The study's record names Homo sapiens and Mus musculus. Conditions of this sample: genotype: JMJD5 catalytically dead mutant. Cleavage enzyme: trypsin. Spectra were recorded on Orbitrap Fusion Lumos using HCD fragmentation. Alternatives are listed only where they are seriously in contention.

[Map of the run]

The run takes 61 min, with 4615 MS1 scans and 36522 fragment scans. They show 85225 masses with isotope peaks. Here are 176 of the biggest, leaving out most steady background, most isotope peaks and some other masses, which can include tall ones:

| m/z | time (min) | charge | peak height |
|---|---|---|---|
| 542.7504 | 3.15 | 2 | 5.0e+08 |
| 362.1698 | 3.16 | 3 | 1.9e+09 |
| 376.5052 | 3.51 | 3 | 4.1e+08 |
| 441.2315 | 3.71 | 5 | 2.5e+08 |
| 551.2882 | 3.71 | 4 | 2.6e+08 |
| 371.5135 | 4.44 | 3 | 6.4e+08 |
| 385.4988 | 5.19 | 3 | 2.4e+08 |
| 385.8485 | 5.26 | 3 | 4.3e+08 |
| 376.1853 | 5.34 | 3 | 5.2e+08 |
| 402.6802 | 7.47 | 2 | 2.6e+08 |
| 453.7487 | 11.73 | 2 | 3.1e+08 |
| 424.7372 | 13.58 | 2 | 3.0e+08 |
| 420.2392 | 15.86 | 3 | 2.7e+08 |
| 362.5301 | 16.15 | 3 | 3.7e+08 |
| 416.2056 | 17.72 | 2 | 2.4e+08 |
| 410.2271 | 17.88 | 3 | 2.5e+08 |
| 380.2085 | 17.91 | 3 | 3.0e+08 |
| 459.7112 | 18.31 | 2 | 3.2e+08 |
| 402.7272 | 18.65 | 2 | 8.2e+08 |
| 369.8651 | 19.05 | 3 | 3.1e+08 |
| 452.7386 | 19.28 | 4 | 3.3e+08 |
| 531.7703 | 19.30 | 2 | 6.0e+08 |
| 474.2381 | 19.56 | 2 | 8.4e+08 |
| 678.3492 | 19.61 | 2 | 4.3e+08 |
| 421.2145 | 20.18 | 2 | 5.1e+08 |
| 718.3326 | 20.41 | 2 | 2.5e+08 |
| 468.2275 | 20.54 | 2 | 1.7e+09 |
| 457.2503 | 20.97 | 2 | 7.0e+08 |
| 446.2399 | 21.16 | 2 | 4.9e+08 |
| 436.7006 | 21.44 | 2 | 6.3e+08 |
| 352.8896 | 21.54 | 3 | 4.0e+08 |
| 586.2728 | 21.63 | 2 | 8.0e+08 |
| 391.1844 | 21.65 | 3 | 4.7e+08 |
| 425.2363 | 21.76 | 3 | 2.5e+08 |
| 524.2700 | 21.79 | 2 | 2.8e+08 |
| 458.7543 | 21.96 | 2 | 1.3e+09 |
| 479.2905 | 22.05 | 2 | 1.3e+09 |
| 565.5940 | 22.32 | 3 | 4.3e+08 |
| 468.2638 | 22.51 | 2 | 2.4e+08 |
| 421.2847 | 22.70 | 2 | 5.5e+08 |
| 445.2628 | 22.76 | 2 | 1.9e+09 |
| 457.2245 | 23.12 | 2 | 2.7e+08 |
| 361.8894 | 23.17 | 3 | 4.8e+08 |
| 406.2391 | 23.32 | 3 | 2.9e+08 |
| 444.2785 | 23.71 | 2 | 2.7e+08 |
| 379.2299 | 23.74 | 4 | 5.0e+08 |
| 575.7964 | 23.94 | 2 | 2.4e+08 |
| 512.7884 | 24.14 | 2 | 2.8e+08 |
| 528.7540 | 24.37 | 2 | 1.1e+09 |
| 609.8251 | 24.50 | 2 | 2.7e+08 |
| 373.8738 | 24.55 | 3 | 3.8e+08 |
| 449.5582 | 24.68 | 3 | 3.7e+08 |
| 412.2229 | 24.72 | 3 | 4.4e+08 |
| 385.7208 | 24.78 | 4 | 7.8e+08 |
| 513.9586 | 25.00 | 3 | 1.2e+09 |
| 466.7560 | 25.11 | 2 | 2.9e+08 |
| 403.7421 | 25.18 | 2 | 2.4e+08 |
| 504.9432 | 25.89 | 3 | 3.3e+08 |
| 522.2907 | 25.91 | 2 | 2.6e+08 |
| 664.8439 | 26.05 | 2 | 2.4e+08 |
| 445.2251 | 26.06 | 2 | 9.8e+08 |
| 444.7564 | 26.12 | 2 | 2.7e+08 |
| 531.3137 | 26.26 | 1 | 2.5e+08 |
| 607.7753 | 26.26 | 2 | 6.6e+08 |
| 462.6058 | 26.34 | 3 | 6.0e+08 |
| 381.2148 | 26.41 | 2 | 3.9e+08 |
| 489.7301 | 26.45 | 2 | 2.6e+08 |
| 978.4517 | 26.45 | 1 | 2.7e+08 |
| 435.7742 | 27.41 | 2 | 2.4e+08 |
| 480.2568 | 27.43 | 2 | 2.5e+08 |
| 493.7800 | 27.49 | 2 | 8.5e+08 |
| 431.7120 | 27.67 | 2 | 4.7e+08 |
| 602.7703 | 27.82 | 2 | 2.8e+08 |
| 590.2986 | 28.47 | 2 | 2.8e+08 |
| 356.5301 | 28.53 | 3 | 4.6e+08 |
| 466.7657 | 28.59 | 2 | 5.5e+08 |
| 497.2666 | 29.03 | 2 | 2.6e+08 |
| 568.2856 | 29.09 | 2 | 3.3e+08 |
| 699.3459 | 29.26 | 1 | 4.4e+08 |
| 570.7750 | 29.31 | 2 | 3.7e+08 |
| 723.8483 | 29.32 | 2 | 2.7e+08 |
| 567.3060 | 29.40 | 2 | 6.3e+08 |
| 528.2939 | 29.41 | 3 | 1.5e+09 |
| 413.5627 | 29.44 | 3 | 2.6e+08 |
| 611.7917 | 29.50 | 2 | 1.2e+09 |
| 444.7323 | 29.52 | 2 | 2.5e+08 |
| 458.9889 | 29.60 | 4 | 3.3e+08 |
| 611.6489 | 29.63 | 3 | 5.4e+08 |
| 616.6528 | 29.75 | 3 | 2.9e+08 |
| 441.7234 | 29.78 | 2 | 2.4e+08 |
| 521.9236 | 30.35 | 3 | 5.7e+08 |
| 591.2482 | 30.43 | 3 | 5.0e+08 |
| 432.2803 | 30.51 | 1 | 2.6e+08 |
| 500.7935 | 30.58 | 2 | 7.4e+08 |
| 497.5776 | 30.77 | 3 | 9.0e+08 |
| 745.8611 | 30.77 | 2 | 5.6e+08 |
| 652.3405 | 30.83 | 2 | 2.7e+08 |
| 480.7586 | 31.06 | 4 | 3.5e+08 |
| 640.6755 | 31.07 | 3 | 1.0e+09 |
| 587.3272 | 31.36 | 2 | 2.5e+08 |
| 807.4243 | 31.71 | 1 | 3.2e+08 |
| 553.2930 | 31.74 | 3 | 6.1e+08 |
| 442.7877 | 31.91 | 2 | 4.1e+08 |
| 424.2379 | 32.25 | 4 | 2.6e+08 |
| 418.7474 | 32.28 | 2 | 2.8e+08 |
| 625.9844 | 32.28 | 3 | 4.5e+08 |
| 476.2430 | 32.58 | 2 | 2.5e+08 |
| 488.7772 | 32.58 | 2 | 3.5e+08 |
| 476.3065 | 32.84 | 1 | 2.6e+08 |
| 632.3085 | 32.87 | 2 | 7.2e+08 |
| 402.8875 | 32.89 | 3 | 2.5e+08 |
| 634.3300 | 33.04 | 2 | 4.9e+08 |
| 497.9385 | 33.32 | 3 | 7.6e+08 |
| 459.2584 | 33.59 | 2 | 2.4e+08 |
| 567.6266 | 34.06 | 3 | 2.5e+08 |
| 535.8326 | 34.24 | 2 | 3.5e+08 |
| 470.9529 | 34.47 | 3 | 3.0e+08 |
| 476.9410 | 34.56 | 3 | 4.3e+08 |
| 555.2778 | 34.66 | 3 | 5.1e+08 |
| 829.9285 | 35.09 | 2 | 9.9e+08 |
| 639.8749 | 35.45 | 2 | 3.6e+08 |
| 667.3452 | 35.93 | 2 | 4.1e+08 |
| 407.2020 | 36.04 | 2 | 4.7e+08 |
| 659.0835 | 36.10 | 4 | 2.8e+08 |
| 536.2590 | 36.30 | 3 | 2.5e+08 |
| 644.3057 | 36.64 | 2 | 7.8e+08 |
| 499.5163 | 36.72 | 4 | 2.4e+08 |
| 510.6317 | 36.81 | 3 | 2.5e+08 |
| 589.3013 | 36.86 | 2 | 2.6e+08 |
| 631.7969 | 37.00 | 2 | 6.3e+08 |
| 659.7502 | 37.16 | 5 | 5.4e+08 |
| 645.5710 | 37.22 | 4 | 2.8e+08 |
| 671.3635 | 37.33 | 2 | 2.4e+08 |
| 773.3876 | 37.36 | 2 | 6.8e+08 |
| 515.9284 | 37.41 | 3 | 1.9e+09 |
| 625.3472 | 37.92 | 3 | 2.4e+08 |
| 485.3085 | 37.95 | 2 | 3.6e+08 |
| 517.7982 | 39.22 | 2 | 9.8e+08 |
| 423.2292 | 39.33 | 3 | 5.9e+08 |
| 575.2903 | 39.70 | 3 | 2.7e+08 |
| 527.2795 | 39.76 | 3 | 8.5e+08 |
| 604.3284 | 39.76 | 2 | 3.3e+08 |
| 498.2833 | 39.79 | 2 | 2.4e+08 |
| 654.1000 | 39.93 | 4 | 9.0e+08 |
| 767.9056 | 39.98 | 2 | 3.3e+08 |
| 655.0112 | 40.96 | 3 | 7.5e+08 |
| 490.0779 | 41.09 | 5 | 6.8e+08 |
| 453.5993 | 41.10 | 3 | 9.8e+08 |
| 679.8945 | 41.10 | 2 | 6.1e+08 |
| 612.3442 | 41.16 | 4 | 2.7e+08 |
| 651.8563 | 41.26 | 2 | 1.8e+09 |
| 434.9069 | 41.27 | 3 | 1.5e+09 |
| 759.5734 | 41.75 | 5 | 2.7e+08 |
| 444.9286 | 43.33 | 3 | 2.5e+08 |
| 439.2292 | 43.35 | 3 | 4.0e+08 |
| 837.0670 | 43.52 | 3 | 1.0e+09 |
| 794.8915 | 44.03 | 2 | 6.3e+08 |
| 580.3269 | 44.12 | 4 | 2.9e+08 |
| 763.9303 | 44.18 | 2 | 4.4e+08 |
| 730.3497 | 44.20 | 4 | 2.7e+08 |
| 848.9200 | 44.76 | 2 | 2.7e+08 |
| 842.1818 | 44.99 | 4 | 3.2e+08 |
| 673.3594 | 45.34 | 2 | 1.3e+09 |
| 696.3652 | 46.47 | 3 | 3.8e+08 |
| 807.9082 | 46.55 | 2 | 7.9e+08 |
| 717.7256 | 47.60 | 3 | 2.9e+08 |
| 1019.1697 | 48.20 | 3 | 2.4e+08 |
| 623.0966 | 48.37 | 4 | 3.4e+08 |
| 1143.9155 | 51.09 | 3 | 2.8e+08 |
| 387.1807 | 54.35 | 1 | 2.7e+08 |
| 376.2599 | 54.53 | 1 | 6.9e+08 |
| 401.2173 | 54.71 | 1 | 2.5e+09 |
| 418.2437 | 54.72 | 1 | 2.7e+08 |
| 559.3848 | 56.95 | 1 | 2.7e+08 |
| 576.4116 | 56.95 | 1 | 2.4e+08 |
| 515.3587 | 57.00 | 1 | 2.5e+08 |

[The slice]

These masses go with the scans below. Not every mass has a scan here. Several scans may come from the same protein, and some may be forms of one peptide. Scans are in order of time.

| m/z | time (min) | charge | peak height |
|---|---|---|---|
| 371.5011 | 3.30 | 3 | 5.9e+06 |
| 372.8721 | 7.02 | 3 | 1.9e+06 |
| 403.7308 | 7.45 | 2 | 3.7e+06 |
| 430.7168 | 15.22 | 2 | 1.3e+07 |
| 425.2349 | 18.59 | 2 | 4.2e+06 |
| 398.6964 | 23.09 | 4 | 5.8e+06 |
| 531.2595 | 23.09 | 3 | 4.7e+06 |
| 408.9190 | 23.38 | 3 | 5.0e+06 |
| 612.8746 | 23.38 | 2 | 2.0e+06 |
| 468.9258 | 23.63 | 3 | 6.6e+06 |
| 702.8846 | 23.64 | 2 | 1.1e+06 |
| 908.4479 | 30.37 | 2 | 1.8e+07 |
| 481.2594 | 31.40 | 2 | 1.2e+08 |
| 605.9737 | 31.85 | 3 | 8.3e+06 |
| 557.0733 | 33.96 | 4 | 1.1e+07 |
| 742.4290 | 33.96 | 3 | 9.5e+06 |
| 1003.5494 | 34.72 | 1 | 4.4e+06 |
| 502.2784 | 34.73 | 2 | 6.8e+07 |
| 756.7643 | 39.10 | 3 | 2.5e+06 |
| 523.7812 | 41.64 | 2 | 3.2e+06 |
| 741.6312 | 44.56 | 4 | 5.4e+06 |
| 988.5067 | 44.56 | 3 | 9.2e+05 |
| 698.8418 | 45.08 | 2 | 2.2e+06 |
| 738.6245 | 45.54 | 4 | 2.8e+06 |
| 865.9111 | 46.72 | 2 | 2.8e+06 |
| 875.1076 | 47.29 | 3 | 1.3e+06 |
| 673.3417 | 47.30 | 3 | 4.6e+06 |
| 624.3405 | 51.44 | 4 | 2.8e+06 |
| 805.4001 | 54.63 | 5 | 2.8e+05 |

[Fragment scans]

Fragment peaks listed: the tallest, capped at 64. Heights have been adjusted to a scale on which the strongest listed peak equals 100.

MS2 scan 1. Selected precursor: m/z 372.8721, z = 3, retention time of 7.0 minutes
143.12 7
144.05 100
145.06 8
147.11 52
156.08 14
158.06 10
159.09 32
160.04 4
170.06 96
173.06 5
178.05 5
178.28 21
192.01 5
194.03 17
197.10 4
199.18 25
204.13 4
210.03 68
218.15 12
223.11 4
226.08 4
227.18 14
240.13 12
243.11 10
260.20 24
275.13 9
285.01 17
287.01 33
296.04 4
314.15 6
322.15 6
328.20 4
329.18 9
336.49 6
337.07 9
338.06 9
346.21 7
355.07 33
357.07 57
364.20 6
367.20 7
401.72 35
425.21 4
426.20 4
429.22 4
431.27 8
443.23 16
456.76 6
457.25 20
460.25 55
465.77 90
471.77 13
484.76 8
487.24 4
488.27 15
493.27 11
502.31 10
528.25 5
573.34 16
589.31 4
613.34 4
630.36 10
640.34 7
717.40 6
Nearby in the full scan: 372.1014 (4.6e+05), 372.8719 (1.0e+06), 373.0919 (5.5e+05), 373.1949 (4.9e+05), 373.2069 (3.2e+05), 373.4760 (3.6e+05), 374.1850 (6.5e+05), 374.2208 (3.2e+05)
Assignments:
* 147.11 = y1
* 204.13 = y2
* 431.27 = y4
* 502.31 = y5
* 717.40 = y7
* 465.77 = y9²⁺
* 487.24 = b4
* 613.34 = y6-NH3
* 456.76 = y9-H2O²⁺
* 457.25 = y9-NH3²⁺
* 367.20 = p-NH3³⁺
* 429.22 = int. GRSQ
* 159.09 = Imm-W
Hits:
  WGRSQAARGK - 99%
Protein: Pre-mRNA-splicing factor RBM22 (RBM22, Q9NW64)
Probably co-isolated: DGLNQAK (2+, m/z 373.20): b2 173.06, y2 218.15, y3 346.21, y4 460.25, y5 573.34, y6 630.36

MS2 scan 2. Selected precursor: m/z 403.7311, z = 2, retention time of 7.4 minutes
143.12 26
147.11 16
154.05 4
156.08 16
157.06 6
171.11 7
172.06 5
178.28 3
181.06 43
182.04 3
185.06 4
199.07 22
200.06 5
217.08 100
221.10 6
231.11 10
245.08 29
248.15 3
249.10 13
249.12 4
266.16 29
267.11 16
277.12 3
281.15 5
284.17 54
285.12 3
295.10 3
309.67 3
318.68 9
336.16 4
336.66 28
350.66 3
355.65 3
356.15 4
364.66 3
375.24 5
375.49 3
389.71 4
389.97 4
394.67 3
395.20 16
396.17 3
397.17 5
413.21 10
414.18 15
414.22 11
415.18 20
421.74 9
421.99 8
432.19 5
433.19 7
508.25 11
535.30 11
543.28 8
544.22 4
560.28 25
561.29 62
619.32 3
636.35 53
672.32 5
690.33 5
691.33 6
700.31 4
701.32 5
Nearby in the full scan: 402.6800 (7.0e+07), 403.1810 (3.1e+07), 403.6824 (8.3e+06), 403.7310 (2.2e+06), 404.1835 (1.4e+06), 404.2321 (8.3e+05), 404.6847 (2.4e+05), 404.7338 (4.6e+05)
Assignments:
* 147.11 = y1
* 535.30 = y4
* 636.35 = y5
* 318.68 = y5²⁺
* 171.11 = b2
* 619.32 = y5-NH3
* 309.67 = y5-H2O²⁺
* 143.12 = a2
Hits:
  AVTMTRK - 70%
Protein: WD repeat and coiled-coil-containing protein (WDCP, Q9H6R7), if the peptide is right

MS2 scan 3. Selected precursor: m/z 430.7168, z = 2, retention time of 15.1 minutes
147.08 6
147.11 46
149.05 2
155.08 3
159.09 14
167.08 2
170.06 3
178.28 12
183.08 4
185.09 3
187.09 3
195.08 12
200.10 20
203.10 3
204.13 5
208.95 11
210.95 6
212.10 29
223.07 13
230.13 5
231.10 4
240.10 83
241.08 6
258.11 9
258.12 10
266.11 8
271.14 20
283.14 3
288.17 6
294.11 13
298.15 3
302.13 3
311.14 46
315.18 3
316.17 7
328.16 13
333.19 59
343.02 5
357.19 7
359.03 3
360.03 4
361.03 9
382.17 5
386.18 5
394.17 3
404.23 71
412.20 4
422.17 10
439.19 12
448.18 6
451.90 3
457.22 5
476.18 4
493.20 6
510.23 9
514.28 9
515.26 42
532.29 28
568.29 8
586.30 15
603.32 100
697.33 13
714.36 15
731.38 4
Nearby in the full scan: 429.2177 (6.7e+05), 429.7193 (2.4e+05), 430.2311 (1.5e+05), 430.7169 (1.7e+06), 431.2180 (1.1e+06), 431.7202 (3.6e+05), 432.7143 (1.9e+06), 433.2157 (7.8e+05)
Assignments:
* 147.11 = y1
* 333.19 = y2
* 404.23 = y3
* 532.29 = y4
* 603.32 = y5
* 731.38 = y6
* 258.11 = b2
* 315.18 = y2-H2O
* 316.17 = y2-NH3
* 514.28 = y4-H2O
* 515.26 = y4-NH3
* 586.30 = y5-NH3
* 714.36 = y6-NH3
* 240.10 = b2-H2O
* 241.08 = b2-NH3
* 311.14 = b3-H2O
* 439.19 = b4-H2O
* 510.23 = b5-H2O
* 200.10 = int. QA
* 230.13 = int. AW-CO
* 258.12 = int. AW
* 271.14 = int. AQA
* 328.16 = int. QAQ
* 386.18 = int. QAW
* 457.22 = int. AQAW
* 159.09 = Imm-W
Hits:
  EQAQAWK - 99%
Protein: HAUS augmin-like complex subunit 4 (HAUS4, Q9H6D7)

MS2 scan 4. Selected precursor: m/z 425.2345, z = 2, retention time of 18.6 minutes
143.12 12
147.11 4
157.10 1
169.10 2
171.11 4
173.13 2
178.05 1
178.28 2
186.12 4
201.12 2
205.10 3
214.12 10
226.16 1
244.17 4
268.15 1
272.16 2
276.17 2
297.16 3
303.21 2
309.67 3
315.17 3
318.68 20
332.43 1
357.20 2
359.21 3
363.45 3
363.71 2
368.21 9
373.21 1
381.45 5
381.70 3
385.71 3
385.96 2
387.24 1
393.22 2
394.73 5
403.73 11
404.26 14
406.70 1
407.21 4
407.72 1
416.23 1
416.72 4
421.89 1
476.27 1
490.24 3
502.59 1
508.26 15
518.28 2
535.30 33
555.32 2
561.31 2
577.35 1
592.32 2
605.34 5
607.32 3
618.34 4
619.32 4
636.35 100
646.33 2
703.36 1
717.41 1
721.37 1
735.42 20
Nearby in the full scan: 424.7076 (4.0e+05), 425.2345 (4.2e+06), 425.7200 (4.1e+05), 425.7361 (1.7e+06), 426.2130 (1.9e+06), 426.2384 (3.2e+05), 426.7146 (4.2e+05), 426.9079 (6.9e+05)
Assignments:
* 147.11 = y1
* 303.21 = y2
* 404.26 = y3
* 535.30 = y4
* 268.15 = y4²⁺
* 636.35 = y5
* 318.68 = y5²⁺
* 735.42 = y6
* 368.21 = y6²⁺
* 214.12 = b2
* 315.17 = b3
* 703.36 = b6
* 387.24 = y3-NH3
* 518.28 = y4-NH3
* 618.34 = y5-H2O
* 619.32 = y5-NH3
* 309.67 = y5-H2O²⁺
* 717.41 = y6-H2O
* 359.21 = y6-H2O²⁺
* 297.16 = b3-H2O
* 186.12 = a2
* 416.23 = p-H2O²⁺
* 416.72 = p-NH3²⁺
* 173.13 = int. VT-CO
* 201.12 = int. VT
* 490.24 = int. TMTR
Hits:
  (carb)-AVTMTRK - 85%
Protein: WD repeat and coiled-coil-containing protein (WDCP, Q9H6R7)

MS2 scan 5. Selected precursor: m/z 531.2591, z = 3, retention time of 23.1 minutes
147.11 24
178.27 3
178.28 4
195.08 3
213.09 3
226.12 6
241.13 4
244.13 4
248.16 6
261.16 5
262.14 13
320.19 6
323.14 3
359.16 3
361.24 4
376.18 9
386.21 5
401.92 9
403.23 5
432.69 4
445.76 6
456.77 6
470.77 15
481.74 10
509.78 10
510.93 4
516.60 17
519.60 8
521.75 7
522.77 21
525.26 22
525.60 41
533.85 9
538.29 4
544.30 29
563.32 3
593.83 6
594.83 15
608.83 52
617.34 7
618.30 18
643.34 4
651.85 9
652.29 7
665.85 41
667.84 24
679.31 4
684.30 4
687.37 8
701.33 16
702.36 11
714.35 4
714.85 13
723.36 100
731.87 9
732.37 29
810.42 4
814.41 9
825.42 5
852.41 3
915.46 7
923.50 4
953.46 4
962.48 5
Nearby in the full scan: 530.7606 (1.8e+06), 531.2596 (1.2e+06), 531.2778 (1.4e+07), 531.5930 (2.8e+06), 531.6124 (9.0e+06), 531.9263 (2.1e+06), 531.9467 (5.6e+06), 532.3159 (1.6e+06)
Assignments:
* 147.11 = y1
* 261.16 = y2
* 825.42 = y7
* 962.48 = y8
* 481.74 = y8²⁺
* 538.29 = y9²⁺
* 618.30 = y10²⁺
* 667.84 = y11²⁺
* 244.13 = y2-NH3
* 432.69 = b7-H2O²⁺
* 525.26 = p-H2O³⁺
* 525.60 = p-H2O³⁺ isotope
Hits:
  QEVC(cam)IHDLQAHNK - 99%
Protein: F-box-like/WD repeat-containing protein TBL1X (TBL1X, O60907)
Probably co-isolated: TRGAPRTSLFENDK (3+, m/z 531.28): y2 262.14, y3 376.18, b4 386.21, y5 652.29, y7 852.41, y8 953.46

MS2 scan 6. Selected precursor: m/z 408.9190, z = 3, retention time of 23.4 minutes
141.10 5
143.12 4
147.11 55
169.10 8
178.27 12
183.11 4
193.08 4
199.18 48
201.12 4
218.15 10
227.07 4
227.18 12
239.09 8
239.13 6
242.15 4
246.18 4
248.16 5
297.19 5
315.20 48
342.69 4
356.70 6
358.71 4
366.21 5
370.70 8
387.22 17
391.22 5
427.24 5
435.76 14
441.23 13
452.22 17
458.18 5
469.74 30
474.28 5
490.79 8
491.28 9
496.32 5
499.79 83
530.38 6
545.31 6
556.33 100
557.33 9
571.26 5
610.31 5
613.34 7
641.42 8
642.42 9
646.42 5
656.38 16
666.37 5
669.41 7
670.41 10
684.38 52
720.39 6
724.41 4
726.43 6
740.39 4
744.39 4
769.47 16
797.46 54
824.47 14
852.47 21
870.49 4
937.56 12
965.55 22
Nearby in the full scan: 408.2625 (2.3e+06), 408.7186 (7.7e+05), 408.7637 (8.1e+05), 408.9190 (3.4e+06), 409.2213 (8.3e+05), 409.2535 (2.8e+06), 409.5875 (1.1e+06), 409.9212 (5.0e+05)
Assignments:
* 147.11 = y1
* 218.15 = y2
* 315.20 = y3
* 435.76 = y9²⁺
* 499.79 = y10²⁺
* 556.33 = y11²⁺
* 227.18 = b2
* 201.12 = y2-NH3
* 490.79 = y10-H2O²⁺
* 491.28 = y10-NH3²⁺
* 297.19 = b5-NH3²⁺
* 199.18 = a2
* 141.10 = int. AP-CO
* 169.10 = int. AP
* 242.15 = int. LQ
Hits:
  ILQVRAASAPAK - 99%
Protein: Treacle protein (TCOF1, Q13428)

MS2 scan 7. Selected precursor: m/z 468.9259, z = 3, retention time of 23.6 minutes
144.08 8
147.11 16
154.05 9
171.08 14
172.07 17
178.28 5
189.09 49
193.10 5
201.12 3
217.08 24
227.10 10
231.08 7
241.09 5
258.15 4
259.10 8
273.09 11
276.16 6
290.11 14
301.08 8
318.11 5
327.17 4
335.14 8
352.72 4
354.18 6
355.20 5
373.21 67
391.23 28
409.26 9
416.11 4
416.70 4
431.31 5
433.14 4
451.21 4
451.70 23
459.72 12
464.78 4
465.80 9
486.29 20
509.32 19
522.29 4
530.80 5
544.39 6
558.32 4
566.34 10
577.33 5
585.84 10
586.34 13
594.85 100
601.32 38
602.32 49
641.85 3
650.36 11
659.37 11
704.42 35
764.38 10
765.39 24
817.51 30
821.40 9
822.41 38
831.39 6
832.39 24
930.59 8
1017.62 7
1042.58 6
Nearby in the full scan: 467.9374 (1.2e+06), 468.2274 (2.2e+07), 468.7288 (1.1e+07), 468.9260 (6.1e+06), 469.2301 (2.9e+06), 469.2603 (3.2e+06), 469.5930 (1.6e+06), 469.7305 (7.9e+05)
Assignments:
* 147.11 = y1
* 431.31 = y3
* 544.39 = y4
* 704.42 = y5
* 352.72 = y5²⁺
* 817.51 = y6
* 409.26 = y6²⁺
* 930.59 = y7
* 465.80 = y7²⁺
* 1017.62 = y8
* 509.32 = y8²⁺
* 566.34 = y9²⁺
* 594.85 = y10²⁺
* 659.37 = y11²⁺
* 217.08 = b2
* 585.84 = y10-H2O²⁺
* 586.34 = y10-NH3²⁺
* 650.36 = y11-H2O²⁺
* 189.09 = a2
* 201.12 = int. SL
* 241.09 = int. GNS-H2O
* 259.10 = int. GNS
* 558.32 = int. C(cam)LRK
Hits:
  SEGNSLIC(cam)LRKK - 99%
Protein: WD repeat and coiled-coil-containing protein (WDCP, Q9H6R7)
Probably co-isolated: NGYDLPEK (2+, m/z 468.23): b2 172.07, y2 276.16, b3 335.14, y3 373.21, y4 486.29, y5 601.32, y6 764.38, y7 821.40

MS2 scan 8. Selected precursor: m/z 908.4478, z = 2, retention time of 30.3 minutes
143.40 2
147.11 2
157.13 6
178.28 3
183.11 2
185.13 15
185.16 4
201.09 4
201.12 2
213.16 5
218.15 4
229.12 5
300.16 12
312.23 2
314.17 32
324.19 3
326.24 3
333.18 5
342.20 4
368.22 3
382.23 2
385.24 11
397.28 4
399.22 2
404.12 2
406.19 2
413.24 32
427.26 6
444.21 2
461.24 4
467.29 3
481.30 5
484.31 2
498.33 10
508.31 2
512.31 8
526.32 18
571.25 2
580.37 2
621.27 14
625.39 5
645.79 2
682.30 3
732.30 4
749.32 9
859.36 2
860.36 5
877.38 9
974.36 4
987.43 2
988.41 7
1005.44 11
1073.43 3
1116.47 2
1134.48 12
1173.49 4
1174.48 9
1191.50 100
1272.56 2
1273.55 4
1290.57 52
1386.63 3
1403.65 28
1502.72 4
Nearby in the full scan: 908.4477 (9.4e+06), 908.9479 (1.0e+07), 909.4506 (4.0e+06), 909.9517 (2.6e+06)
Assignments:
* 147.11 = y1
* 218.15 = y2
* 333.18 = y3
* 461.24 = y4
* 621.27 = y5
* 749.32 = y6
* 877.38 = y7
* 1005.44 = y8
* 1134.48 = y9
* 1191.50 = y10
* 1290.57 = y11
* 645.79 = y11²⁺
* 1403.65 = y12
* 1502.72 = y13
* 185.13 = b2
* 314.17 = b3
* 413.24 = b4
* 526.32 = b5
* 625.39 = b6
* 201.12 = y2-NH3
* 444.21 = y4-NH3
* 732.30 = y6-NH3
* 860.36 = y7-NH3
* 987.43 = y8-H2O
* 988.41 = y8-NH3
* 1116.47 = y9-H2O
* 1173.49 = y10-H2O
* 1174.48 = y10-NH3
* 1272.56 = y11-H2O
* 1273.55 = y11-NH3
* 1386.63 = y12-NH3
* 508.31 = b5-H2O
* 157.13 = a2
* 385.24 = a4
* 498.33 = a5
* 185.16 = int. VL-CO
* 201.09 = int. AE
* 213.16 = int. VL
* 229.12 = int. EV
* 300.16 = int. AEV
* 312.23 = int. VLV
* 324.19 = int. EVL-H2O
* 342.20 = int. EVL
* 399.22 = int. LVGE
* 404.12 = int. C(cam)QD
Hits:
  LAEVLVGEQQQC(cam)QDAK - 99%
Protein: HAUS augmin-like complex subunit 4 (HAUS4, Q9H6D7)

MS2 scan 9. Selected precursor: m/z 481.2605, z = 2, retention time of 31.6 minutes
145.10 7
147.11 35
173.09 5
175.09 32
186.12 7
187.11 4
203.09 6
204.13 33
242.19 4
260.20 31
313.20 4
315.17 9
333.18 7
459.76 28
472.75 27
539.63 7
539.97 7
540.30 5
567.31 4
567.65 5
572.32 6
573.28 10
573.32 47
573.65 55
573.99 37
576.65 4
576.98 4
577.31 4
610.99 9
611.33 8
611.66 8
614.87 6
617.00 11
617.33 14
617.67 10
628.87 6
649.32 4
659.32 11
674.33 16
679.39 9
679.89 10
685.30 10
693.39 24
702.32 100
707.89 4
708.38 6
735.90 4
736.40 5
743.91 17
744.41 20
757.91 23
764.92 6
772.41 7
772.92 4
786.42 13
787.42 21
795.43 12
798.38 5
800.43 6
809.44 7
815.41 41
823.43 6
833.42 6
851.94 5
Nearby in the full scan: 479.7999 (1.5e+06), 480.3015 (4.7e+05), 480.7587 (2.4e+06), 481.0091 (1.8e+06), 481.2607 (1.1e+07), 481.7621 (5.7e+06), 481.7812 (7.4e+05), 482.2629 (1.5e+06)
Assignments:
* 147.11 = y1
* 260.20 = y2
* 649.32 = y5
* 313.20 = b2
* 573.28 = b4
* 702.32 = b5
* 815.41 = b6
* 242.19 = y2-H2O
* 787.42 = y6-H2O
* 685.30 = b5-NH3
* 798.38 = b6-NH3
* 674.33 = a5
* 472.75 = p-NH3²⁺
Hits:
  (carb)-LRMEELK - 80%
Protein: HAUS augmin-like complex subunit 4 (HAUS4, Q9H6D7), if the peptide is right

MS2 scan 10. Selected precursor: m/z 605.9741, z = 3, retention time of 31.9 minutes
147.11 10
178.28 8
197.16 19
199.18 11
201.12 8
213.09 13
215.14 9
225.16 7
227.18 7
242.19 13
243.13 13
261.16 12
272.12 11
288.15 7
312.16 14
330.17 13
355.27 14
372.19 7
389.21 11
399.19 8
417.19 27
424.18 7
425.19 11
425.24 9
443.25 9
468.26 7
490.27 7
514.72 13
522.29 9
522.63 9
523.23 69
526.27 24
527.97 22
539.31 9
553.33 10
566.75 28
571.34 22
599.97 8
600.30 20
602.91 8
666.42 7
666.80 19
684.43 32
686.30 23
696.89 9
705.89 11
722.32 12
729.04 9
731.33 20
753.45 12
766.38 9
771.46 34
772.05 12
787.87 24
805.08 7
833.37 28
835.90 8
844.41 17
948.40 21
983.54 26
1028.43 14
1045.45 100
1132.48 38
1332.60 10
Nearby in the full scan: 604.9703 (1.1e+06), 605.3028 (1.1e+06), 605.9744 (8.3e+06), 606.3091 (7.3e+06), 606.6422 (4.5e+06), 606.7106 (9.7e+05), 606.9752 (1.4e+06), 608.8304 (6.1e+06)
Assignments:
* 147.11 = y1
* 261.16 = y2
* 389.21 = y3
* 526.27 = y4
* 686.30 = y5
* 833.37 = y6
* 417.19 = y6²⁺
* 948.40 = y7
* 1045.45 = y8
* 523.23 = y8²⁺
* 1132.48 = y9
* 566.75 = y9²⁺
* 1332.60 = y11
* 666.80 = y11²⁺
* 731.33 = y12²⁺
* 787.87 = y13²⁺
* 844.41 = y14²⁺
* 242.19 = b2
* 355.27 = b3
* 571.34 = b5
* 684.43 = b6
* 771.46 = b7
* 983.54 = b9
* 372.19 = y3-NH3
* 1028.43 = y8-NH3
* 514.72 = y8-NH3²⁺
* 722.32 = y12-H2O²⁺
* 835.90 = y14-NH3²⁺
* 225.16 = b2-NH3
* 553.33 = b5-H2O
* 666.42 = b6-H2O
* 753.45 = b7-H2O
* 599.97 = p-H2O³⁺
* 600.30 = p-NH3³⁺
* 199.18 = int. LI-CO
* 201.12 = int. SL
* 213.09 = int. PD
* 215.14 = int. IE-CO
* 227.18 = int. LI
* 243.13 = int. IE
* 288.15 = int. SLS
* 312.16 = int. IES-H2O
* 330.17 = int. IES
* 443.25 = int. LIES
Hits:
  KLIESLSPDFC(cam)HQNK - 99%
Protein: WD repeat and coiled-coil-containing protein (WDCP, Q9H6R7)

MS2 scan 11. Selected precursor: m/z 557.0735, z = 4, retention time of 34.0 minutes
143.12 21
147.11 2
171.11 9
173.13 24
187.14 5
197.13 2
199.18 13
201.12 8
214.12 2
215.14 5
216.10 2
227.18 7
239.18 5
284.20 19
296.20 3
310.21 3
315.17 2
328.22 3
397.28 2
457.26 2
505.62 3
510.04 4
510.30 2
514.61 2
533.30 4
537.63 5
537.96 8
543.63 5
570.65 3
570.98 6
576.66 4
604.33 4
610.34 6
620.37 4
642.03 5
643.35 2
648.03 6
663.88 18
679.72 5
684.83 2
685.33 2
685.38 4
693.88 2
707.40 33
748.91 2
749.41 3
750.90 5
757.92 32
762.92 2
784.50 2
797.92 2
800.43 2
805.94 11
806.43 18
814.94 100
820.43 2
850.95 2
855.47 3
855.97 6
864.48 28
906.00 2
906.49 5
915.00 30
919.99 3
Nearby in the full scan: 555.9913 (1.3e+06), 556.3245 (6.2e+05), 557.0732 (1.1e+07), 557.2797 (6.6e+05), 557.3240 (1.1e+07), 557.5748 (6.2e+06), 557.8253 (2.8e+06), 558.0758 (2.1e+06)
Assignments:
* 147.11 = y1
* 187.14 = y3²⁺
* 784.50 = y7
* 620.37 = y11²⁺
* 663.88 = y12²⁺
* 707.40 = y13²⁺
* 757.92 = y14²⁺
* 505.62 = y14³⁺
* 814.94 = y15²⁺
* 543.63 = y15³⁺
* 864.48 = y16²⁺
* 576.66 = y16³⁺
* 915.00 = y17²⁺
* 610.34 = y17³⁺
* 648.03 = y18³⁺
* 171.11 = b2
* 284.20 = b3
* 397.28 = b4
* 748.91 = y14-H2O²⁺
* 749.41 = y14-NH3²⁺
* 805.94 = y15-H2O²⁺
* 806.43 = y15-NH3²⁺
* 855.47 = y16-H2O²⁺
* 855.97 = y16-NH3²⁺
* 906.00 = y17-H2O²⁺
* 906.49 = y17-NH3²⁺
* 143.12 = a2
* 173.13 = int. TV-CO
* 197.13 = int. LT-H2O
* 199.18 = int. LL-CO
* 201.12 = int. TV
* 214.12 = int. VN
* 215.14 = int. LT
* 216.10 = int. NT
* 227.18 = int. LL
* 310.21 = int. LLT-H2O
* 315.17 = int. TVN
* 328.22 = int. LLT
Hits:
  GLLLTVNTSSQNGRPGRTLIK - 99%
Protein: WD repeat and coiled-coil-containing protein (WDCP, Q9H6R7)

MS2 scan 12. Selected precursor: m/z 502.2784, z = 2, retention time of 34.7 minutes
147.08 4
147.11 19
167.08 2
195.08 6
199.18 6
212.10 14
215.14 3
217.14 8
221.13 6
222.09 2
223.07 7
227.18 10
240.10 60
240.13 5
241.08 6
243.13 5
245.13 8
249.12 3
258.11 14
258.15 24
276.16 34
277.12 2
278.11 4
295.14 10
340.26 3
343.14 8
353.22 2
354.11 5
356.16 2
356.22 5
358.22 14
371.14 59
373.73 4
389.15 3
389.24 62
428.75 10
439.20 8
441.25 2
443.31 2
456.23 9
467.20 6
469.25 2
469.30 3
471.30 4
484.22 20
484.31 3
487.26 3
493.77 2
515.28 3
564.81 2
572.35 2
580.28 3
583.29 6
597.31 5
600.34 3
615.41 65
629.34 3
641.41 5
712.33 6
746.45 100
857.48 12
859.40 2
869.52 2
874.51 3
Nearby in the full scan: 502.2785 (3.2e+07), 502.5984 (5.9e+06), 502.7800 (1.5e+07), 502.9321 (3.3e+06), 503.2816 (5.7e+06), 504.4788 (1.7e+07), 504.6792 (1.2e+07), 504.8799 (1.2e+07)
Assignments:
* 147.11 = y1
* 276.16 = y2
* 389.24 = y3
* 615.41 = y5
* 746.45 = y6
* 373.73 = y6²⁺
* 874.51 = y7
* 258.11 = b2
* 389.15 = b3
* 258.15 = y2-H2O
* 484.31 = y4-H2O
* 857.48 = y7-NH3
* 428.75 = y7-H2O²⁺
* 240.10 = b2-H2O
* 241.08 = b2-NH3
* 371.14 = b3-H2O
* 484.22 = b4-H2O
* 597.31 = b5-H2O
* 493.77 = p-NH3²⁺
* 199.18 = int. LL-CO
* 215.14 = int. LE-CO
* 217.14 = int. ML-CO
* 227.18 = int. LL
* 243.13 = int. LE
* 245.13 = int. ML
* 340.26 = int. LLL
* 356.22 = int. LLE
* 358.22 = int. MLL
* 469.30 = int. LLLE
* 471.30 = int. MLLL
Hits:
  EQMLLLEK - 99%
Protein: HAUS augmin-like complex subunit 4 (HAUS4, Q9H6D7)

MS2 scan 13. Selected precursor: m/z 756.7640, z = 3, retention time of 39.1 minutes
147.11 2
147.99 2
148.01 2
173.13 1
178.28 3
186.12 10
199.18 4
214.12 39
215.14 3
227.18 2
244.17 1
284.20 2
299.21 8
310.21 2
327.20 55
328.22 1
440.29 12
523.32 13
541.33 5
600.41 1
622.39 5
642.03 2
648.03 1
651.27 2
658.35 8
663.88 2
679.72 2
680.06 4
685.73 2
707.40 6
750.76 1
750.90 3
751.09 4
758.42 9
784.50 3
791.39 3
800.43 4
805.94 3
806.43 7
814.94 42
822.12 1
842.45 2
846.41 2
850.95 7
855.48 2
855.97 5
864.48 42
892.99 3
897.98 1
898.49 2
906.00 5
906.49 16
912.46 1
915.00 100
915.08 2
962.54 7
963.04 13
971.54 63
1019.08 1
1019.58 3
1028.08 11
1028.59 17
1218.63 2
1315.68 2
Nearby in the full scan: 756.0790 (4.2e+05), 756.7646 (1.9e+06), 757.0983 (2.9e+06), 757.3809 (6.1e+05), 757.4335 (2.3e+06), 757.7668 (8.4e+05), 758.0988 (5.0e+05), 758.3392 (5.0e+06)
Relative to scan 11, this peptide measures about 43.01 Da heavier. Shared peaks include scan 11's y1, y7, y12²⁺, y13²⁺, y15²⁺, y16²⁺, y17²⁺ and y18³⁺. Moved by the same mass: that scan's b2 to 214.12, b3 to 327.20, b4 to 440.29.
Assignments:
* 147.11 = y1
* 784.50 = y7
* 663.88 = y12²⁺
* 707.40 = y13²⁺
* 814.94 = y15²⁺
* 864.48 = y16²⁺
* 915.00 = y17²⁺
* 971.54 = y18²⁺
* 648.03 = y18³⁺
* 1028.08 = y19²⁺
* 685.73 = y19³⁺
* 214.12 = b2
* 327.20 = b3
* 440.29 = b4
* 541.33 = b5
* 897.98 = b17²⁺
* 805.94 = y15-H2O²⁺
* 806.43 = y15-NH3²⁺
* 855.97 = y16-NH3²⁺
* 906.00 = y17-H2O²⁺
* 906.49 = y17-NH3²⁺
* 962.54 = y18-H2O²⁺
* 963.04 = y18-NH3²⁺
* 1019.08 = y19-H2O²⁺
* 1019.58 = y19-NH3²⁺
* 523.32 = b5-H2O
* 622.39 = b6-H2O
* 186.12 = a2
* 299.21 = a3
* 750.76 = p-H2O³⁺
* 751.09 = p-NH3³⁺
* 199.18 = int. LL-CO
* 215.14 = int. LT
* 227.18 = int. LL
* 310.21 = int. LLT-H2O
* 328.22 = int. LLT
* 898.49 = b17²⁺ isotope
* 1028.59 = y19²⁺ isotope
Hits:
  (carb)-GLLLTVNTSSQNGRPGRTLIK - 85%
Protein: WD repeat and coiled-coil-containing protein (WDCP, Q9H6R7)

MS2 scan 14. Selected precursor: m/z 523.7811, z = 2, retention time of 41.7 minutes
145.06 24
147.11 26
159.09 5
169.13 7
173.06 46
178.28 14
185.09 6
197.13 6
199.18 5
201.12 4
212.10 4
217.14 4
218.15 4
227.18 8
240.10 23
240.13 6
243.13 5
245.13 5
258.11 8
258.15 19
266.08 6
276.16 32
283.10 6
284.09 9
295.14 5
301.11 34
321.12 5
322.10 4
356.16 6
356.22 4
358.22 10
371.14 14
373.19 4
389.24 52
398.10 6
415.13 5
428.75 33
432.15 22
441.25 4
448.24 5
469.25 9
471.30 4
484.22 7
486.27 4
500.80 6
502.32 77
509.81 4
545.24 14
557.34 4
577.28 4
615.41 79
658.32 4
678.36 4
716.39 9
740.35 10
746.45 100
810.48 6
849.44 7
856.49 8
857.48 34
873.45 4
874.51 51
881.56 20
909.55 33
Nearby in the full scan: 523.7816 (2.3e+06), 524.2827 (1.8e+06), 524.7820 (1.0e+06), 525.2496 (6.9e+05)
Relative to scan 12, the neutral mass is about 43.01 Da heavier. The peaks in common include scan 12's y1, y2, y3, y5, y6 and y7. Shifted by that mass: that scan's b2 to 301.11, b3 to 432.15.
Assignments:
* 147.11 = y1
* 276.16 = y2
* 389.24 = y3
* 502.32 = y4
* 615.41 = y5
* 746.45 = y6
* 874.51 = y7
* 173.06 = b1
* 301.11 = b2
* 432.15 = b3
* 545.24 = b4
* 658.32 = b5
* 258.15 = y2-H2O
* 856.49 = y7-H2O
* 857.48 = y7-NH3
* 428.75 = y7-H2O²⁺
* 283.10 = b2-H2O
* 284.09 = b2-NH3
* 415.13 = b3-NH3
* 145.06 = a1
* 199.18 = int. LL-CO
* 217.14 = int. ML-CO
* 227.18 = int. LL
* 243.13 = int. LE
* 245.13 = int. ML
* 356.22 = int. LLE
* 358.22 = int. MLL
* 373.19 = int. QML
* 471.30 = int. MLLL
* 486.27 = int. QMLL
Hits:
  (carb)-EQMLLLEK - 90%
Protein: HAUS augmin-like complex subunit 4 (HAUS4, Q9H6D7)

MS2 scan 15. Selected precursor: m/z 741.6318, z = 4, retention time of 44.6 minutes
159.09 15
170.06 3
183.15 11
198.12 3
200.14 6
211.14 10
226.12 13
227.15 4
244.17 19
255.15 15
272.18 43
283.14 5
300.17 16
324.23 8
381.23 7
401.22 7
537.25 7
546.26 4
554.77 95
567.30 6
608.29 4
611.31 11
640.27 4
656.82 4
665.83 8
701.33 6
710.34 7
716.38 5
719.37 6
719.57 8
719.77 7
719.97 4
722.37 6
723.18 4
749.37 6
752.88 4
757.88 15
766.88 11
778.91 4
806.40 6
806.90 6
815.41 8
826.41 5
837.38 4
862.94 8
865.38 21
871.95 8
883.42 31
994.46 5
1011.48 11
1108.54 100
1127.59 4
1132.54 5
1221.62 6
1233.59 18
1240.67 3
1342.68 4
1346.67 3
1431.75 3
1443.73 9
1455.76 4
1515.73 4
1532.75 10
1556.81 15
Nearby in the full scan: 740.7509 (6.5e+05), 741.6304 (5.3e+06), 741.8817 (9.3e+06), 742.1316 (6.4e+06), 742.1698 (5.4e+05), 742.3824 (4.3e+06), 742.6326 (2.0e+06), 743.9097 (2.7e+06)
Assignments:
* 244.17 = y2
* 381.23 = y3
* 567.30 = y4
* 826.41 = y6
* 883.42 = y7
* 1011.48 = y8
* 1108.54 = y9
* 554.77 = y9²⁺
* 1221.62 = y10
* 611.31 = y10²⁺
* 1431.75 = y12
* 716.38 = y12²⁺
* 300.17 = b2
* 401.22 = b3
* 710.34 = b12²⁺
* 1532.75 = b13
* 766.88 = b13²⁺
* 815.41 = b14²⁺
* 871.95 = b15²⁺
* 994.46 = y8-NH3
* 546.26 = y9-NH3²⁺
* 701.33 = b12-H2O²⁺
* 1515.73 = b13-NH3
* 757.88 = b13-H2O²⁺
* 806.40 = b14-H2O²⁺
* 806.90 = b14-NH3²⁺
* 862.94 = b15-H2O²⁺
* 272.18 = a2
* 183.15 = int. LP-CO
* 198.12 = int. PQ-CO
* 211.14 = int. LP
* 226.12 = int. PQ
* 283.14 = int. PQG
* 324.23 = int. LPI
* 159.09 = Imm-W
Hits:
  WLTSQTC(cam)EIRGSLPILPQGC(cam)VWHPK - 99%
Protein: WD repeat and coiled-coil-containing protein (WDCP, Q9H6R7)

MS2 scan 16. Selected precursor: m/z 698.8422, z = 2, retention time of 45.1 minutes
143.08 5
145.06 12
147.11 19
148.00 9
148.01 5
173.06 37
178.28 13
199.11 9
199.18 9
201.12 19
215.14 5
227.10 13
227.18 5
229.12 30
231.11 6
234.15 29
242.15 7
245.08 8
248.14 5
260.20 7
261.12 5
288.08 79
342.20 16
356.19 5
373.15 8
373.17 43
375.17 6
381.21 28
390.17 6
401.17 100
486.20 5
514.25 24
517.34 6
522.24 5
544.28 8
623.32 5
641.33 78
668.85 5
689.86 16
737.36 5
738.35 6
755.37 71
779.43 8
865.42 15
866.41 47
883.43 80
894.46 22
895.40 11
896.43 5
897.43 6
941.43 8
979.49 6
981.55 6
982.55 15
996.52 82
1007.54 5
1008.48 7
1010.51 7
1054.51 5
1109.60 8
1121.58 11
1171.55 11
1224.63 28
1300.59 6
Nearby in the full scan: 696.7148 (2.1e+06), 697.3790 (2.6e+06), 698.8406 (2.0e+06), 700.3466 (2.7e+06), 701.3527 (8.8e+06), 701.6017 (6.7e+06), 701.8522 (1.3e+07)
Assignments:
* 147.11 = y1
* 234.15 = y2
* 381.21 = y3
* 544.28 = y4
* 641.33 = y5
* 755.37 = y6
* 883.43 = y7
* 996.52 = y8
* 1109.60 = y9
* 1224.63 = y10
* 173.06 = b1
* 288.08 = b2
* 401.17 = b3
* 514.25 = b4
* 623.32 = y5-H2O
* 737.36 = y6-H2O
* 865.42 = y7-H2O
* 866.41 = y7-NH3
* 979.49 = y8-NH3
* 738.35 = b6-H2O
* 145.06 = a1
* 373.17 = a3
* 199.18 = int. LL-CO
* 201.12 = int. DL-CO
* 227.18 = int. LL
* 229.12 = int. DL
* 242.15 = int. LQ
* 261.12 = int. PY
* 342.20 = int. DLL
* 356.19 = int. LQN
* 375.17 = int. NPY
* 522.24 = int. NPYF
Hits:
  (carb)-EDLLQNPYFSK - 90%
Protein: HAUS augmin-like complex subunit 4 (HAUS4, Q9H6D7)

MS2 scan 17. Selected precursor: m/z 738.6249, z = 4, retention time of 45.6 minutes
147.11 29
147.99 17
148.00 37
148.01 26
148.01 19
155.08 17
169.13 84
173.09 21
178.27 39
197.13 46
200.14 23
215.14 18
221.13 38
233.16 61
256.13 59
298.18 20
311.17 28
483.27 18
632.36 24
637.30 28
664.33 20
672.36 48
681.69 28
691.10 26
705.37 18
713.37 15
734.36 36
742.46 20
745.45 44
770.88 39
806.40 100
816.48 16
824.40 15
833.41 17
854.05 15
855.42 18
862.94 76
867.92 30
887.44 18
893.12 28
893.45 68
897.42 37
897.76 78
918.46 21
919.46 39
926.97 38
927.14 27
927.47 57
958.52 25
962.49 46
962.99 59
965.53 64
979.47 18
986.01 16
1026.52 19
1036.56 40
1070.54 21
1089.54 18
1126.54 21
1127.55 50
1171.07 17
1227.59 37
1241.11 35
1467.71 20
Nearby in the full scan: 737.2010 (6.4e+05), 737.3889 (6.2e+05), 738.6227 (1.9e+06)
Assignments:
* 147.11 = y1
* 637.30 = y5
* 713.37 = y12²⁺
* 770.88 = y13²⁺
* 806.40 = y14²⁺
* 862.94 = y15²⁺
* 926.97 = y16²⁺
* 962.49 = y17²⁺
* 1026.52 = y18²⁺
* 1127.55 = y20²⁺
* 1241.11 = y22²⁺
* 893.12 = y24³⁺
* 173.09 = b2
* 918.46 = y16-NH3²⁺
* 155.08 = b2-H2O
* 256.13 = b3-H2O
* 298.18 = int. TPV
* 311.17 = int. PVN
* 893.45 = y24³⁺ isotope
* 927.47 = y16²⁺ isotope
* 962.99 = y17²⁺ isotope
Hits:
  ATTPVNIDSQAQLADDVLRAPHPDMFK at M+1 - 99%
Protein: Regulator of G-protein signaling 12 (RGS12, O14924)

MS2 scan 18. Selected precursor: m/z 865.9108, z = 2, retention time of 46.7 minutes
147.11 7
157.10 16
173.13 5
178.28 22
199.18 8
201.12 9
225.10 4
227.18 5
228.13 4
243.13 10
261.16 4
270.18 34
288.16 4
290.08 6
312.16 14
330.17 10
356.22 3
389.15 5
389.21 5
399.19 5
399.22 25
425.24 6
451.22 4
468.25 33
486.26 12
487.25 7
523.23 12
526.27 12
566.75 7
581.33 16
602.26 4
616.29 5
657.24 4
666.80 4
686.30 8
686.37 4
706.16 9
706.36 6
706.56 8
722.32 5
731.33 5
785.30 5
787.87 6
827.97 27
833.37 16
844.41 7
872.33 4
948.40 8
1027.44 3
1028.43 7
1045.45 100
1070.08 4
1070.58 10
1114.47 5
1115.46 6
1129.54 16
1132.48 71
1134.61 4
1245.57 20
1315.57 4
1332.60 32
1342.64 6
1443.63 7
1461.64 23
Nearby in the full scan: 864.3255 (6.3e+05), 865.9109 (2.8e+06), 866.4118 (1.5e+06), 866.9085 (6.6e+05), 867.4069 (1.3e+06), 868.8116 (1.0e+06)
Against scan 10, the neutral mass is about 85.09 Da lighter. Shared peaks include that scan's y8, y8²⁺, y9, y9²⁺, y11, y11²⁺, y12²⁺ and y13²⁺. Shifted by that mass: scan 10's b2 to 157.10 (b1 here), b3 to 270.18 (b2 here), b5 to 486.26 (b4 here), b7 to 686.37 (b6 here).
Assignments:
* 147.11 = y1
* 261.16 = y2
* 389.21 = y3
* 526.27 = y4
* 686.30 = y5
* 833.37 = y6
* 948.40 = y7
* 1045.45 = y8
* 523.23 = y8²⁺
* 1132.48 = y9
* 566.75 = y9²⁺
* 1245.57 = y10
* 1332.60 = y11
* 666.80 = y11²⁺
* 1461.64 = y12
* 731.33 = y12²⁺
* 787.87 = y13²⁺
* 157.10 = b1
* 270.18 = b2
* 399.22 = b3
* 486.26 = b4
* 686.37 = b6
* 1027.44 = y8-H2O
* 1028.43 = y8-NH3
* 1114.47 = y9-H2O
* 1115.46 = y9-NH3
* 1315.57 = y11-NH3
* 1443.63 = y12-H2O
* 722.32 = y12-H2O²⁺
* 468.25 = b4-H2O
* 581.33 = b5-H2O
* 173.13 = int. SL-CO
* 201.12 = int. SL
* 243.13 = int. IE
* 288.16 = int. SLS
* 312.16 = int. IES-H2O
* 330.17 = int. IES
* 657.24 = int. PDFC(cam)H
* 785.30 = int. PDFC(cam)HQ
Hits:
  (carb)-LIESLSPDFC(cam)HQNK - 85%
Protein: WD repeat and coiled-coil-containing protein (WDCP, Q9H6R7)

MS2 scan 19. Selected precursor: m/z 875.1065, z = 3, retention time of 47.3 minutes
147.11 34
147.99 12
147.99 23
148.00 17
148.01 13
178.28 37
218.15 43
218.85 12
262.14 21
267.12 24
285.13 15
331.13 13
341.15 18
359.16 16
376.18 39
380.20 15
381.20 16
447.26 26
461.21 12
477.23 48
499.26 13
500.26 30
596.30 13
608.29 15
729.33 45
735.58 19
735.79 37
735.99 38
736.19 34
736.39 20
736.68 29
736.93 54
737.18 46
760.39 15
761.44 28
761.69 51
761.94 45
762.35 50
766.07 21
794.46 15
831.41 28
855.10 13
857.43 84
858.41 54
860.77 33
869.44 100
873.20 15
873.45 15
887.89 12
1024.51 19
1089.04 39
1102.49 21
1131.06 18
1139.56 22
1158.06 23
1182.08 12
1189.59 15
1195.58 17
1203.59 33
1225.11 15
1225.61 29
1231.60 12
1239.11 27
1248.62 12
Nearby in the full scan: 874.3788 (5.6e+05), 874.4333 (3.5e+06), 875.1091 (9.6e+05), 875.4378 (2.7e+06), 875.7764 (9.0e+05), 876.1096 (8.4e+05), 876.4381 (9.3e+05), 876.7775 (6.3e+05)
Assignments: -
Hits: no reliable match

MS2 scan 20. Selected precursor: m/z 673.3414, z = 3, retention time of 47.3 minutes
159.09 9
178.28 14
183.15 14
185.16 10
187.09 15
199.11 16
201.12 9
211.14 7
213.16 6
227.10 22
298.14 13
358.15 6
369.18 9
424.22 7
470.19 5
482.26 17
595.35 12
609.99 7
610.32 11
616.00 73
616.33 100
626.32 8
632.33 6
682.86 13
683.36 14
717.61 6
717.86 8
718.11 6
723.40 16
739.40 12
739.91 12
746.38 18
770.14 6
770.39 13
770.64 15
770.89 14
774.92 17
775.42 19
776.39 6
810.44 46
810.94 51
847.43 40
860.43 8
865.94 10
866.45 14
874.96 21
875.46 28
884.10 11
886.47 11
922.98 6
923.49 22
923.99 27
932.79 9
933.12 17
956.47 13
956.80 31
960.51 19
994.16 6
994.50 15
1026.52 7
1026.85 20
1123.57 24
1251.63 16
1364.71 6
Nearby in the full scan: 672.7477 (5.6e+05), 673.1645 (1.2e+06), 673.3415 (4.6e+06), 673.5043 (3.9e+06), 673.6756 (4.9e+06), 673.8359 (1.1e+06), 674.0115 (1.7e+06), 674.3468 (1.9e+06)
Assignments:
* 632.33 = y5
* 746.38 = y6
* 847.43 = y7
* 424.22 = y7²⁺
* 960.51 = y8
* 1123.57 = y9
* 1251.63 = y10
* 626.32 = y10²⁺
* 1364.71 = y11
* 682.86 = y11²⁺
* 739.40 = y12²⁺
* 774.92 = y13²⁺
* 810.44 = y14²⁺
* 874.96 = y15²⁺
* 923.49 = y16²⁺
* 616.00 = y16³⁺
* 470.19 = b5
* 866.45 = y15-NH3²⁺
* 298.14 = int. PEA
* 369.18 = int. PEAA
* 482.26 = int. PEAAL
* 595.35 = int. PEAALI
* 616.33 = y16³⁺ isotope
* 683.36 = y11²⁺ isotope
* 739.91 = y12²⁺ isotope
* 775.42 = y13²⁺ isotope
* 810.94 = y14²⁺ isotope
* 875.46 = y15²⁺ isotope
* 923.99 = y16²⁺ isotope
Hits:
  GDPEAALIQYLTNEEARK - 99%
Protein: RNA-binding protein 27 (RBM27, Q9P2N5)

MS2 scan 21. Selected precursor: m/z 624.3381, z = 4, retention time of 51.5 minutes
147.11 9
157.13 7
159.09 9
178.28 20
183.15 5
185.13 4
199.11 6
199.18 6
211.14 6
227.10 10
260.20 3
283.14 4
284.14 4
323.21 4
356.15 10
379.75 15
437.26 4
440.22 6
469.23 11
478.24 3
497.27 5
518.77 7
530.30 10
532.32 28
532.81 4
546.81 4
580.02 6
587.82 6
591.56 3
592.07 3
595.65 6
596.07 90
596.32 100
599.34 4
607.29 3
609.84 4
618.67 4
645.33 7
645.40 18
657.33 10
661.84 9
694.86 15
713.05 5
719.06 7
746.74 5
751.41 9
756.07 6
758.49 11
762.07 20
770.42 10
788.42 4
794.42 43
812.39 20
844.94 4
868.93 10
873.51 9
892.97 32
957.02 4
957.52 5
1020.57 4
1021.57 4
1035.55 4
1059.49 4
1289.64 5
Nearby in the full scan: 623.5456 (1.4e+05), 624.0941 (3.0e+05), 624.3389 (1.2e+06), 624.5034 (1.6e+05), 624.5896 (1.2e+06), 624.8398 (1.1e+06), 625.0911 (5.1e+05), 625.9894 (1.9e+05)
Assignments:
* 147.11 = y1
* 532.32 = y4
* 645.40 = y5
* 323.21 = y5²⁺
* 758.49 = y6
* 379.75 = y6²⁺
* 873.51 = y7
* 437.26 = y7²⁺
* 530.30 = y8²⁺
* 587.82 = y9²⁺
* 1289.64 = y10
* 645.33 = y10²⁺
* 694.86 = y11²⁺
* 751.41 = y12²⁺
* 892.97 = y14²⁺
* 595.65 = y14³⁺
* 957.02 = y15²⁺
* 719.06 = y17³⁺
* 762.07 = y18³⁺
* 794.42 = y19³⁺
* 596.07 = y19⁴⁺
* 211.14 = b2
* 469.23 = b4
* 497.27 = b8²⁺
* 868.93 = b14²⁺
* 183.15 = a2
* 199.11 = int. PE-CO
* 227.10 = int. PE
* 284.14 = int. PW
* 356.15 = int. PEE
* 159.09 = Imm-W
* 596.32 = y19⁴⁺ isotope
* 957.52 = y15²⁺ isotope
Hits:
  IPEELKPWLVDDWDLITRQK - 99%
Protein: Mortality factor 4-like protein 1 (MORF4L1, Q9UBU8)

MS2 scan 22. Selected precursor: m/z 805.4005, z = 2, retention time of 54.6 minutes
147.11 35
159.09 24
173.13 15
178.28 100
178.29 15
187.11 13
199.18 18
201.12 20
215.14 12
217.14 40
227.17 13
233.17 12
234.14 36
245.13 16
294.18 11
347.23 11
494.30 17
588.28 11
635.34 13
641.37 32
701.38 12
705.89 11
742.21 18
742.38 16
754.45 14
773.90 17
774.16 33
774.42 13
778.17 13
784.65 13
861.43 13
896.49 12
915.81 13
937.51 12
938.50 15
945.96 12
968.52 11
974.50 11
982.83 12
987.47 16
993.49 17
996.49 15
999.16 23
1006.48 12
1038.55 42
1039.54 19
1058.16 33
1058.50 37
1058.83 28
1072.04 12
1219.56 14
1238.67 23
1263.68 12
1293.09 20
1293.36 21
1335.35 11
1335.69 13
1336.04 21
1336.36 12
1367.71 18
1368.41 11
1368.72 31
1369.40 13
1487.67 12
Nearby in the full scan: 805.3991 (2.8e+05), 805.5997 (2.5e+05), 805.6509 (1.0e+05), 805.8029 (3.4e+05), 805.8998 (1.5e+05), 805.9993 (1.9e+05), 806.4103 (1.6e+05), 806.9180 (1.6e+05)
Assignments: -
Hits: no reliable match

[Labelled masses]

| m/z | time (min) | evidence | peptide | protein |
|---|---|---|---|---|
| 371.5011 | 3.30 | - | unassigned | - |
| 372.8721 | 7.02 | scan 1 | WGRSQAARGK | RBM22 |
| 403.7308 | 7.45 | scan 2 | AVTMTRK (uncertain) | WDCP, if the peptide is right |
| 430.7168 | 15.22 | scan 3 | EQAQAWK | HAUS4 |
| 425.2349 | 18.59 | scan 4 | (carb)-AVTMTRK | WDCP |
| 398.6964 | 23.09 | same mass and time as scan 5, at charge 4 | QEVC(cam)IHDLQAHNK | TBL1X |
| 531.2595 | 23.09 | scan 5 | QEVC(cam)IHDLQAHNK | TBL1X |
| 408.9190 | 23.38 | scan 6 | ILQVRAASAPAK | TCOF1 |
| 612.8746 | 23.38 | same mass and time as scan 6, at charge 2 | ILQVRAASAPAK | TCOF1 |
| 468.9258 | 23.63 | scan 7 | SEGNSLIC(cam)LRKK | WDCP |
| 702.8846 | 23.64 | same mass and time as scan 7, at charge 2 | SEGNSLIC(cam)LRKK | WDCP |
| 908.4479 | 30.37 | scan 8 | LAEVLVGEQQQC(cam)QDAK | HAUS4 |
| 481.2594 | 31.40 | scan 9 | (carb)-LRMEELK (uncertain) | HAUS4, if the peptide is right |
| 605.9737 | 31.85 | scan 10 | KLIESLSPDFC(cam)HQNK | WDCP |
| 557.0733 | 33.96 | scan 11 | GLLLTVNTSSQNGRPGRTLIK | WDCP |
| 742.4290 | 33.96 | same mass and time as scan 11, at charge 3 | GLLLTVNTSSQNGRPGRTLIK | WDCP |
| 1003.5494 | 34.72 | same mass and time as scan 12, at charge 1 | EQMLLLEK | HAUS4 |
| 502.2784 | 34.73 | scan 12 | EQMLLLEK | HAUS4 |
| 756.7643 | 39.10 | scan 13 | (carb)-GLLLTVNTSSQNGRPGRTLIK | WDCP |
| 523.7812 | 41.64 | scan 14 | (carb)-EQMLLLEK | HAUS4 |
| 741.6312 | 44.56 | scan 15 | WLTSQTC(cam)EIRGSLPILPQGC(cam)VWHPK | WDCP |
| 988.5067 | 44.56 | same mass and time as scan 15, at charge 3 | WLTSQTC(cam)EIRGSLPILPQGC(cam)VWHPK | WDCP |
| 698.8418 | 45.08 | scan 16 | (carb)-EDLLQNPYFSK | HAUS4 |
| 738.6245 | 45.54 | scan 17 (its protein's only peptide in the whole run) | ATTPVNIDSQAQLADDVLRAPHPDMFK at M+1 | RGS12 (rests on one peptide) |
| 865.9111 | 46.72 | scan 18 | (carb)-LIESLSPDFC(cam)HQNK | WDCP |
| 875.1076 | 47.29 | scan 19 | unassigned | - |
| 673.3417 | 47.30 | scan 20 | GDPEAALIQYLTNEEARK | RBM27 |
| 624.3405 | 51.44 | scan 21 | IPEELKPWLVDDWDLITRQK | MORF4L1 |
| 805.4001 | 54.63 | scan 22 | unassigned | - |

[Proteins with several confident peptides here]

- Scans 3, 8, 12, 14 and 16: 4 peptides of HAUS augmin-like complex subunit 4 (HAUS4, Q9H6D7). These scans cover residues 32-42, 63-69, 202-217 and 222-229 of its 363 residues. Scan 9 may belong here too.
- Scans 4, 7, 10, 11, 13, 15 and 18: 6 peptides of WD repeat and coiled-coil-containing protein (WDCP, Q9H6R7). These scans cover residues 100-124, 295-306, 327-333 and 462-497 of its 721 residues. Scan 2 may belong here too.